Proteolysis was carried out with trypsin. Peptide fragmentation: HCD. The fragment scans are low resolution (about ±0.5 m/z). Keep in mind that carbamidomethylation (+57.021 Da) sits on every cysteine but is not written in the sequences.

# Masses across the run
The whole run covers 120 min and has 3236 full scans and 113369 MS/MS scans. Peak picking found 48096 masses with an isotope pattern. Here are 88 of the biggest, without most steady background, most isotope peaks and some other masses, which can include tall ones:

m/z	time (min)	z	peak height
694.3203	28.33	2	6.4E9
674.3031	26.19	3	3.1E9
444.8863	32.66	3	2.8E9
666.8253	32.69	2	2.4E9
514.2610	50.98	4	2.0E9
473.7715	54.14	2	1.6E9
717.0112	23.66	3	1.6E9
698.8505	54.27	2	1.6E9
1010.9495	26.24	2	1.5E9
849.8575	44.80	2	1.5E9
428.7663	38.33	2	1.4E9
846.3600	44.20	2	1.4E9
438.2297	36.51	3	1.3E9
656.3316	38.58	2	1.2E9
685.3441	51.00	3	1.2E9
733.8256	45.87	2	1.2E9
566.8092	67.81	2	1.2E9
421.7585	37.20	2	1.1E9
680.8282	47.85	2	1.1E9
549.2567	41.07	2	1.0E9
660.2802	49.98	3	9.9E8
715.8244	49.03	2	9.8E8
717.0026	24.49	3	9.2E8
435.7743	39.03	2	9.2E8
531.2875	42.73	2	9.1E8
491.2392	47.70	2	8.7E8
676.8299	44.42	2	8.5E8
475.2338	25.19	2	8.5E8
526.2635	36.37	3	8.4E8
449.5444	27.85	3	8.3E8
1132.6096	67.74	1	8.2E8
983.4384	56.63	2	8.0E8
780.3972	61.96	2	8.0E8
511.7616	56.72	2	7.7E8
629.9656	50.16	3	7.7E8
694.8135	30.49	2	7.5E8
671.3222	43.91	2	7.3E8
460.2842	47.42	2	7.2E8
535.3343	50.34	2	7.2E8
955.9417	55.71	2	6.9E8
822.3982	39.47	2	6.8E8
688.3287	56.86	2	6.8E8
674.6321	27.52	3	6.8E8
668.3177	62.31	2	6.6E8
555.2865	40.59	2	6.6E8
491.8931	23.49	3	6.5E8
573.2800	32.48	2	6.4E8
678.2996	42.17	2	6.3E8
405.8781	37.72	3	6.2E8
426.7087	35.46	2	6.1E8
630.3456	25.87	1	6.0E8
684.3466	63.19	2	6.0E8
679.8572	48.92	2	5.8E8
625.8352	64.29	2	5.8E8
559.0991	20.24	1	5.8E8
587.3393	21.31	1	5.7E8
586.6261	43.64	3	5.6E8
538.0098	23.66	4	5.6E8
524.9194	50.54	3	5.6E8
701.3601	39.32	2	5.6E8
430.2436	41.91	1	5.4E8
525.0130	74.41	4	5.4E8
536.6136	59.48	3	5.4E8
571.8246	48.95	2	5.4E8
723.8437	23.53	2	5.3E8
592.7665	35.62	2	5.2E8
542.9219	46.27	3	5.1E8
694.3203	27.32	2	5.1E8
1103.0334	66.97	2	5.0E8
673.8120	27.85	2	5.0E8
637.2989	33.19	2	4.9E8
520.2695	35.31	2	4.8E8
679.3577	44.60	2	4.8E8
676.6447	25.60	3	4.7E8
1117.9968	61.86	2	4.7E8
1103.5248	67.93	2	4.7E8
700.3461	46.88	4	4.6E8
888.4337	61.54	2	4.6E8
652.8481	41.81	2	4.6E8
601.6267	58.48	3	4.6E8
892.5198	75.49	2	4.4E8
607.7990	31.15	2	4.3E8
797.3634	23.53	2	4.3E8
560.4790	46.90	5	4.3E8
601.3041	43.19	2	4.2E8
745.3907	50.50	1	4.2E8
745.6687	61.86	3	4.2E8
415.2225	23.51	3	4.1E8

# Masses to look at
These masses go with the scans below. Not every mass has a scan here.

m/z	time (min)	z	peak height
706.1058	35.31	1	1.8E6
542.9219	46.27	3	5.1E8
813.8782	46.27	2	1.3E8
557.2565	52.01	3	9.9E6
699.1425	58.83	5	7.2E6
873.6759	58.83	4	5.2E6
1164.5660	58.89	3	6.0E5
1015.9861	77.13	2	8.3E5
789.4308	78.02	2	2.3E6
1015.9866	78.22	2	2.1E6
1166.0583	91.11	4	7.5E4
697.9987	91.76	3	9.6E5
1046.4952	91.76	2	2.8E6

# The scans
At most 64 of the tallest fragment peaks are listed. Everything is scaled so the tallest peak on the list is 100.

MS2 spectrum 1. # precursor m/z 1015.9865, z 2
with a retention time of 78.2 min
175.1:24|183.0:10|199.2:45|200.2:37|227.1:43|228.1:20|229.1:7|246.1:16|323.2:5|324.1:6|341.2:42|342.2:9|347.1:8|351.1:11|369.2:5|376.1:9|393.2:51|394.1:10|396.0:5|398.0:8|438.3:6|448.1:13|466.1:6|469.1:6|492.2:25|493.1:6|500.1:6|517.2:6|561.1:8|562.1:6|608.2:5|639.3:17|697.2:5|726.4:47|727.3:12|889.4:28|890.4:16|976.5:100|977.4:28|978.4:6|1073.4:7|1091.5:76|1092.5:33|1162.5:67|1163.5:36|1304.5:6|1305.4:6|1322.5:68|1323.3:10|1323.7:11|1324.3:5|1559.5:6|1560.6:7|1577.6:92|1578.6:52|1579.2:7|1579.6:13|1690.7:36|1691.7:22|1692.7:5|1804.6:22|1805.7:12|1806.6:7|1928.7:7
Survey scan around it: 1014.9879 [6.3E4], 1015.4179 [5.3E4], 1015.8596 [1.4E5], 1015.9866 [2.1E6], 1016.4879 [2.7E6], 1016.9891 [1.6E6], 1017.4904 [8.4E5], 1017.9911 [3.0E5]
Possible identities:
1. LLNLD(-h2o)GTCADSYSFVFAR 0.75
2. LLNLDGT(-h2o)CADSYSFVFAR 0.10
Peak assignments (first sequence):
y8: 976.5
y14: 1577.6
y9: 1091.5
y11: 1322.5
y10: 1162.5
y14 isotope: 1578.6
y3: 393.2
y6: 726.4
a2: 199.2
b2: 227.1
b3: 341.2
y10 isotope: 1163.5
y15: 1690.7
y9 isotope: 1092.5
y7: 889.4
y8 isotope: 977.4
y4: 492.2
y1: 175.1
y16: 1804.6
y15 isotope: 1691.7
y5: 639.3
y7 isotope: 890.4
y2: 246.1
y16 isotope: 1805.7
y6 isotope: 727.3
y3 isotope: 394.1
y11 isotope: 1323.3
y3-NH3: 376.1
y14-NH3: 1560.6
y9-H2O: 1073.4
y11-H2O: 1304.5
b3-NH3: 324.1
y11-H2O isotope: 1305.4
y4 isotope: 493.1
y14-H2O: 1559.5
b3-H2O: 323.2
b6: 608.2

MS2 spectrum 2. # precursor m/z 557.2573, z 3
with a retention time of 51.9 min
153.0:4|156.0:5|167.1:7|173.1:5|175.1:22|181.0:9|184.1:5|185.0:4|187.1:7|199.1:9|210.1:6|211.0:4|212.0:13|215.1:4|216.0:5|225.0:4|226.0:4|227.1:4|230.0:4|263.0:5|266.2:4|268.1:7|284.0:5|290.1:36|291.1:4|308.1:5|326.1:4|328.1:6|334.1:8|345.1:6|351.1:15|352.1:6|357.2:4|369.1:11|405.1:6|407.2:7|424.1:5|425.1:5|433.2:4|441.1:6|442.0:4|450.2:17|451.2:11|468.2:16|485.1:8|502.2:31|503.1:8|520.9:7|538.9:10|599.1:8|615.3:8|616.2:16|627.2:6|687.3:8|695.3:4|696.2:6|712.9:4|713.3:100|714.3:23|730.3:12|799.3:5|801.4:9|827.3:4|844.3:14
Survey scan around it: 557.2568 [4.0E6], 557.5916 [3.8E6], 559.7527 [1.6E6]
Possible identities:
1. (carb)-HSTVFDNLPNPDDR 0.90
Peak assignments:
y6: 713.3
y2: 290.1
y4: 502.2
y6 isotope: 714.3
y1: 175.1
b4-H2O: 450.2
y5: 616.2
b4: 468.2
b3-H2O: 351.1
b7: 844.3
b6: 730.3
b3: 369.1
b1: 181.0
b5: 615.3
y4-NH3: 485.1
y4 isotope: 503.1
b2: 268.1
y6-NH3: 696.2
y3: 405.1
y6-H2O: 695.3

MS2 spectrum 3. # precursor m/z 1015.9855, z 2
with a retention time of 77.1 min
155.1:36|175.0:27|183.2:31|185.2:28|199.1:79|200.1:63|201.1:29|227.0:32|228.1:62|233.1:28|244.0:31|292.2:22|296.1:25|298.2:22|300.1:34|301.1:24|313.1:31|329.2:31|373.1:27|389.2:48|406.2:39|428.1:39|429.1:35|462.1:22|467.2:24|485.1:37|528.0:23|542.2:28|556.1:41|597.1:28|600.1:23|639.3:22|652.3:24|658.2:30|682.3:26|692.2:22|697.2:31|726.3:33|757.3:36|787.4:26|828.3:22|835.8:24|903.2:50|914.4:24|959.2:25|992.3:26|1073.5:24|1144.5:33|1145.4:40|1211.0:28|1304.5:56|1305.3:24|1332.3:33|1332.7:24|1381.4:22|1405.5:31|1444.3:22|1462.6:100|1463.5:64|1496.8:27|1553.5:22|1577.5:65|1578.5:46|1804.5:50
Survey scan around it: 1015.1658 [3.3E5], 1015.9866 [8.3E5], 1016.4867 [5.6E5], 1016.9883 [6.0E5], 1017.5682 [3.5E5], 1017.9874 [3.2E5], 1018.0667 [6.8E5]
Possible identities:
1. LLNLDGTCAD(-h2o)SYSFVFAR 0.70
2. LLNLDGTCADS(-h2o)YSFVFAR 0.15
Peak assignments (first sequence):
y13: 1462.6
a2: 199.1
y14: 1577.5
y13 isotope: 1463.5
y2-H2O: 228.1
y11: 1304.5
y16^2: 903.2
y16: 1804.5
y14 isotope: 1578.5
y10: 1144.5
y6: 726.3
b2: 227.0
a3: 313.1
y12: 1405.5
y1: 175.0
y17^2 or y8-NH3: 959.2
y9: 1073.5
y5: 639.3

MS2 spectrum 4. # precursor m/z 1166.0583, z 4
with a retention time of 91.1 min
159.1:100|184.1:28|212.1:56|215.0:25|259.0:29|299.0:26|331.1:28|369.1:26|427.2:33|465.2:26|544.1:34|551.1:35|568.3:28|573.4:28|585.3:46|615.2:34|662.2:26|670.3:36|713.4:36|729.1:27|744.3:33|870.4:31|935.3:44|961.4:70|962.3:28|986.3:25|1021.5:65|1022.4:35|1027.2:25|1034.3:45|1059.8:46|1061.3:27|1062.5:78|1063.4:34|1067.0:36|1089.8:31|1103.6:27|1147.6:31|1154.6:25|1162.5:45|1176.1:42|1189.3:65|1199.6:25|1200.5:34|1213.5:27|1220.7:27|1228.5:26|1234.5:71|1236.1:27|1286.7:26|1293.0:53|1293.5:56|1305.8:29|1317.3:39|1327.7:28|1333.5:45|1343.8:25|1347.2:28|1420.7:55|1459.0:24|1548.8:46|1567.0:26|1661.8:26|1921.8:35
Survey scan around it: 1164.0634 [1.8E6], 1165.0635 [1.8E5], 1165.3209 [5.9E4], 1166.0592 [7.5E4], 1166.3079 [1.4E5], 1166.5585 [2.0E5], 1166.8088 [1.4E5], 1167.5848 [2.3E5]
Possible identities:
1. GLWEEVAPTLPDSHFDGILYDTYPLSEETWHTHQFNFIR 0.90
Peak assignments:
immonium W: 159.1
y8: 1062.5
b32^3: 1234.5
y7: 961.4
y29^3: 1189.3
y16^2: 1021.5
y20^2 or y32^3: 1293.0
b5: 615.2
y8 isotope: 1063.4
y26^3: 1089.8
y7 isotope: 962.3
b15-H2O: 1661.8
y9: 1199.6
y34-H2O^3: 1343.8
b26^2 or b37^3: 1459.0

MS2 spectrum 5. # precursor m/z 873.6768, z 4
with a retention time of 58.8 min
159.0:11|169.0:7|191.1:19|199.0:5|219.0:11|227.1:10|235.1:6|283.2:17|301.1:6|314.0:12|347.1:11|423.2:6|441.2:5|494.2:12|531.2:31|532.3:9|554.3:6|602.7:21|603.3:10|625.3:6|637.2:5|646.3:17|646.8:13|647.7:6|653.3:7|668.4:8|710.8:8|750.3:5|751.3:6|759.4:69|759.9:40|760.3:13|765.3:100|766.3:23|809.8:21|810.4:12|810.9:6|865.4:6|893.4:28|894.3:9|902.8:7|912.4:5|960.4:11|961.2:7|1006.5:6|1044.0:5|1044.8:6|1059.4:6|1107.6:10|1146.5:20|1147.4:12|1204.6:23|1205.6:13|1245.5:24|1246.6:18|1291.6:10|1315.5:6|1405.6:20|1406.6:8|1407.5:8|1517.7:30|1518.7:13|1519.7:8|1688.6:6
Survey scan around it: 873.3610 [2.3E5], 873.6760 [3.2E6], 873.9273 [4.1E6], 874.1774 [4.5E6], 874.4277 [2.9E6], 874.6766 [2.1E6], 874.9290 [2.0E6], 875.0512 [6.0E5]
Possible identities:
1. AFQFVETHGEVCPANWTPESPTIKPHPTASR 0.99
Peak assignments:
y7: 765.3
y14^2: 759.4
y5: 531.2
y14: 1517.7
y8: 893.4
b11: 1245.5
y11: 1204.6
y7 isotope: 766.3
y11^2: 602.7
y15^2: 809.8
b10: 1146.5
b12: 1405.6
a2: 191.1
b11 isotope: 1246.6
y12^2: 646.3
y11 isotope: 1205.6
y14 isotope: 1518.7
b4: 494.2
b10 isotope: 1147.4
immonium W: 159.0
b8 or y17^2: 960.4
b3: 347.1
b2: 219.0
y10: 1107.6
y12: 1291.6
y8 isotope: 894.3
y5 isotope: 532.3
y6: 668.4
b12 isotope: 1406.6
y13^2: 710.8
y16^2: 902.8
y10^2: 554.3
y9: 1006.5
y19^2: 1044.0

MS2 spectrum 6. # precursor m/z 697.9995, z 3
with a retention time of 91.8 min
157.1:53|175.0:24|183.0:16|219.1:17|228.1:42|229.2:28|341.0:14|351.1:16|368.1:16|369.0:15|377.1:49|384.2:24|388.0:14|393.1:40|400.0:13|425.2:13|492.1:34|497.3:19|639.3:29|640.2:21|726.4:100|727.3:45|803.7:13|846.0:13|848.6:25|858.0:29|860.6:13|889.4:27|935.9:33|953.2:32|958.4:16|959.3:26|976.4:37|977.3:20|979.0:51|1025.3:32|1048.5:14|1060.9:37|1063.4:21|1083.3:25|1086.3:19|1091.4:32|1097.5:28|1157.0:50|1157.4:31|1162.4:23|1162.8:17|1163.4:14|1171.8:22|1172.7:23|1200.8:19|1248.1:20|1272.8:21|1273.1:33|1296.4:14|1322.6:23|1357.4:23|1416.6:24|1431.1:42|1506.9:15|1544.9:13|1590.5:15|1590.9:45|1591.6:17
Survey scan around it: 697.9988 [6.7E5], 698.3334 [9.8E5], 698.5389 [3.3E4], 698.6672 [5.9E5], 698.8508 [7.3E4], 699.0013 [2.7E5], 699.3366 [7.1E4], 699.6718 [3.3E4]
Possible identities:
1. (carb)-LLNLDGTCADSYSFVFAR 0.90
Peak assignments:
y6: 726.4
b1: 157.1
y2-H2O: 228.1
y3: 393.1
y8: 976.4
y4: 492.1
y9: 1091.4
y5: 639.3
y7: 889.4
b3: 384.2
y1: 175.0
y10: 1162.4
y11: 1322.6
y8 isotope: 977.3
b4: 497.3
y8-H2O: 958.4
y15-H2O^2: 846.0

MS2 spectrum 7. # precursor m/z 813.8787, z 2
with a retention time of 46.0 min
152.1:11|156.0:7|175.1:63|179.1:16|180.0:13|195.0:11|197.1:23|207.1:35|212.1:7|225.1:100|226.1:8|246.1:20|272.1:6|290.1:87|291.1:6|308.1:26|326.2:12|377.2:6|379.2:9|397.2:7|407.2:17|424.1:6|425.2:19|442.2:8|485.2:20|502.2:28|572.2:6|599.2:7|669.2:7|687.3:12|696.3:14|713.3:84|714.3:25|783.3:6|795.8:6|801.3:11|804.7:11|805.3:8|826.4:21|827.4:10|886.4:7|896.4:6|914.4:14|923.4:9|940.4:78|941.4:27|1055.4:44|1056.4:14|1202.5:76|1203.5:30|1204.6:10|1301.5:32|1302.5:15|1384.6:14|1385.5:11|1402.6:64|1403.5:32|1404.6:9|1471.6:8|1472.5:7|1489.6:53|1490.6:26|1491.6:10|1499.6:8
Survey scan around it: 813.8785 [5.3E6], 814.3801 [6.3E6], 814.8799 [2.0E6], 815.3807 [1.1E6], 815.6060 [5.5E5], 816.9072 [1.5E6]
Against scan 2, this peptide measures about 43.01 Da lighter. Shared peaks include that scan's y1, y2, y4 and y6. Shifted by that mass: that scan's b2 to 225.1, b3 to 326.2, b4 to 425.2, b5 to 572.2, b6 to 687.3.
Possible identities:
1. HSTVFDNLPNPDDR 0.99
Peak assignments:
b2: 225.1
y2: 290.1
y6: 713.3
y8: 940.4
y10: 1202.5
y12: 1402.6
y1: 175.1
y13: 1489.6
y9: 1055.4
b2-H2O: 207.1
y12 isotope: 1403.5
y11: 1301.5
y10 isotope: 1203.5
y4: 502.2
y8 isotope: 941.4
b3-H2O: 308.1
y13 isotope: 1490.6
y6 isotope: 714.3
a2: 197.1
y7: 826.4
y4-NH3: 485.2
b4: 425.2
b4-H2O: 407.2
y11 isotope: 1302.5
y9 isotope: 1056.4
b8: 914.4
y12-H2O: 1384.6
y6-NH3: 696.3
b3: 326.2
b6: 687.3
b7: 801.3
y12-H2O isotope: 1385.5
precursor-H2O^2: 804.7
y7 isotope: 827.4
y8-NH3: 923.4
y13-H2O: 1471.6
y5-NH3: 599.2
a4: 397.2
a8: 886.4
b6-H2O: 669.2
b8-H2O: 896.4
b5: 572.2
b7-H2O: 783.3
y2-H2O: 272.1

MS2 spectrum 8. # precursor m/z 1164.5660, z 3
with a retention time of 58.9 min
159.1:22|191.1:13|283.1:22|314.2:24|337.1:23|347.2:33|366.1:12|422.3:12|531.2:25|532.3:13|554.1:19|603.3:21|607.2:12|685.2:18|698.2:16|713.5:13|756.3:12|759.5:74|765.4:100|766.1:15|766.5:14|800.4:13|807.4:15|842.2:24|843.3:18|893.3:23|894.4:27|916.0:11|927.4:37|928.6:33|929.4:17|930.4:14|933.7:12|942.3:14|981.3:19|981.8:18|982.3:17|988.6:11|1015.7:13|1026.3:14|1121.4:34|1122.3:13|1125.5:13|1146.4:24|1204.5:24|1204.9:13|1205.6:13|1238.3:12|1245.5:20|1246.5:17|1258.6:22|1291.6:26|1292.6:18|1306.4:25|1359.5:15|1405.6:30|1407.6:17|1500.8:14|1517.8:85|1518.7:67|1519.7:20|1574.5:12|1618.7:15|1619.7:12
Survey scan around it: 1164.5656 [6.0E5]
The same neutral mass as scan 5, in a different charge state and at about the same time. Recurring here: that scan's b11, b12, y5, y7, y11, y12, y14 and y14^2.
Possible identities:
1. AFQFVETHGEVCPANWTPESPTIKPHPTASR 0.90
Peak assignments:
y7: 765.4
y14: 1517.8
y14^2: 759.5
y14 isotope: 1518.7
b3: 347.2
b12: 1405.6
y12: 1291.6
y5: 531.2
y11: 1204.5
b10: 1146.4
immonium W: 159.1
b11: 1245.5
y12 isotope: 1292.6
b11 isotope: 1246.5
y15: 1618.7
y14-NH3: 1500.8
b8-H2O or b25^3: 942.3
a2: 191.1
y15 isotope: 1619.7
y22^2: 1238.3

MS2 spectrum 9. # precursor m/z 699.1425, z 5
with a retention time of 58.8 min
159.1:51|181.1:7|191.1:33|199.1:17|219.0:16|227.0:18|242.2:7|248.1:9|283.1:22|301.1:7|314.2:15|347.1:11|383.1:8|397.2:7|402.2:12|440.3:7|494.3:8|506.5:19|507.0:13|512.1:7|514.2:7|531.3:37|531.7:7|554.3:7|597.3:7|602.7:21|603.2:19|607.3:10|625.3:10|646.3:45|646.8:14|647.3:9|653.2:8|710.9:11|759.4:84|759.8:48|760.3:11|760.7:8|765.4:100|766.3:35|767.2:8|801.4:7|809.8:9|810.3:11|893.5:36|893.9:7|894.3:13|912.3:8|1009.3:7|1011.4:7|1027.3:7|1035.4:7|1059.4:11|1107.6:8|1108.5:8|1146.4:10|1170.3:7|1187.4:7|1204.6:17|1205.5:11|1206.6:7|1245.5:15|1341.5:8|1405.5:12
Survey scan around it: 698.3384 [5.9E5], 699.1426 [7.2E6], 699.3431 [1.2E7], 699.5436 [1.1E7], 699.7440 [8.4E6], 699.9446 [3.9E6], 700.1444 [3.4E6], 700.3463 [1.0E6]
The same neutral mass as scan 8, in a different charge state and at about the same time. The peaks in common include that scan's b3, b10, b11, b12, y5, y7, y11 and y14^2.
Possible identities:
1. AFQFVETHGEVCPANWTPESPTIKPHPTASR 0.99
Peak assignments:
y7: 765.4
y14^2: 759.4
immonium W: 159.1
y12^2: 646.3
y5: 531.3
y8: 893.5
y7 isotope: 766.3
a2: 191.1
y11^2 or y16^3: 602.7
y11: 1204.6
b2: 219.0
b11: 1245.5
b12: 1405.5
y11 isotope: 1205.5
y15^2: 810.3
b3: 347.1
y13^2: 710.9
b10: 1146.4
b4: 494.3
y10: 1107.6
y7^2: 383.1
y16-H2O^2: 893.9
y5-NH3: 514.2
y10^2: 554.3
b18-H2O^2: 1027.3

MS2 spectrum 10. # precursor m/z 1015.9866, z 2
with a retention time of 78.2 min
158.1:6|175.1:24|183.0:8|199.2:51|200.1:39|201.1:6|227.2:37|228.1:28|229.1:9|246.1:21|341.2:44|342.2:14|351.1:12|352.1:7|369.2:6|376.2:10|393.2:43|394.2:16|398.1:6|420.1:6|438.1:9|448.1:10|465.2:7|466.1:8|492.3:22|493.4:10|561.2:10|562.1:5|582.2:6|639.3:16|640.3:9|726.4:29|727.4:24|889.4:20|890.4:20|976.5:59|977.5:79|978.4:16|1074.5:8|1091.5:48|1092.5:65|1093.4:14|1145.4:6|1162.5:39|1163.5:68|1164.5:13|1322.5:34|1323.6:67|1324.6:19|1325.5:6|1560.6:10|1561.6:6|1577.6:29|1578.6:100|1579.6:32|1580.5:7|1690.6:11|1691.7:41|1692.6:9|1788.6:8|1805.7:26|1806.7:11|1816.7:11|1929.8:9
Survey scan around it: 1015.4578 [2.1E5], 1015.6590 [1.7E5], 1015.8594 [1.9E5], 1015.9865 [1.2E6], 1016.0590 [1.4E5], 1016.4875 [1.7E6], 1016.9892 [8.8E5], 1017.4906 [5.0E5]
Possible identities: none found

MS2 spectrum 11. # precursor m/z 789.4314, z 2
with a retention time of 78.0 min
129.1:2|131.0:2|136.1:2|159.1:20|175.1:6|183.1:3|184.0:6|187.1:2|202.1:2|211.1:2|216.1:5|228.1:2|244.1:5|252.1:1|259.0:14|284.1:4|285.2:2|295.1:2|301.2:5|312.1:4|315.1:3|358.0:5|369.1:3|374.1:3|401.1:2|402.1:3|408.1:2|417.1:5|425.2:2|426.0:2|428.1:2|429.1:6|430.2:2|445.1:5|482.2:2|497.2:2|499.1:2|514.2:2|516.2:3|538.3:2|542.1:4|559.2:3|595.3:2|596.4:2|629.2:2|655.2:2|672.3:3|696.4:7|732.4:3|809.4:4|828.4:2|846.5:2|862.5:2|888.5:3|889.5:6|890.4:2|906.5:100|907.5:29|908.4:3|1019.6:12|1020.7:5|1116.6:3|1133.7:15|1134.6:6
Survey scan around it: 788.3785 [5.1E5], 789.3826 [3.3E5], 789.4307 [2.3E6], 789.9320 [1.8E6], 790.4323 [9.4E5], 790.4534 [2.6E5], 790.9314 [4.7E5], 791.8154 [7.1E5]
Possible identities:
1. (carb)-SAGWNIPIGTLIHR 0.75
2. (carb)-SAGWNIPIGTLLHR 0.15
Peak assignments (first sequence):
y8: 906.5
y8 isotope: 907.5
immonium W: 159.1
y10: 1133.7
b3: 259.0
y9: 1019.6
y6: 696.4
b2-H2O: 184.0
y8-NH3: 889.5
y10 isotope: 1134.6
y1: 175.1
a4: 417.1
b4: 445.1
y9 isotope: 1020.7
y7: 809.4
y2: 312.1
b5-NH3: 542.1
b5: 559.2
y8-H2O: 888.5
y10-NH3: 1116.6
b6: 672.3
b6-NH3: 655.2
y3: 425.2
b1: 131.0
y4: 538.3
y8-NH3 isotope: 890.4
b2: 202.1

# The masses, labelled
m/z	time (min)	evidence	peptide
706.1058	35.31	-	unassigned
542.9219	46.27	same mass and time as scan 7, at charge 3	HSTVFDNLPNPDDR
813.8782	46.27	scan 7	HSTVFDNLPNPDDR
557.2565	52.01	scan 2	(carb)-HSTVFDNLPNPDDR
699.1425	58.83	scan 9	AFQFVETHGEVCPANWTPESPTIKPHPTASR
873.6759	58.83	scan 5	AFQFVETHGEVCPANWTPESPTIKPHPTASR
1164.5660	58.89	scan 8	AFQFVETHGEVCPANWTPESPTIKPHPTASR
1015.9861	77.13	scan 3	LLNLDGTCAD(-h2o)SYSFVFAR (site uncertain)
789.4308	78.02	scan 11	(carb)-SAGWNIPIGTLIHR (I or L uncertain)
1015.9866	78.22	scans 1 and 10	LLNLD(-h2o)GTCADSYSFVFAR (site uncertain)
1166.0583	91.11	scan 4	GLWEEVAPTLPDSHFDGILYDTYPLSEETWHTHQFNFIR
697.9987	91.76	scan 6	(carb)-LLNLDGTCADSYSFVFAR
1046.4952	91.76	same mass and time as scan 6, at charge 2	(carb)-LLNLDGTCADSYSFVFAR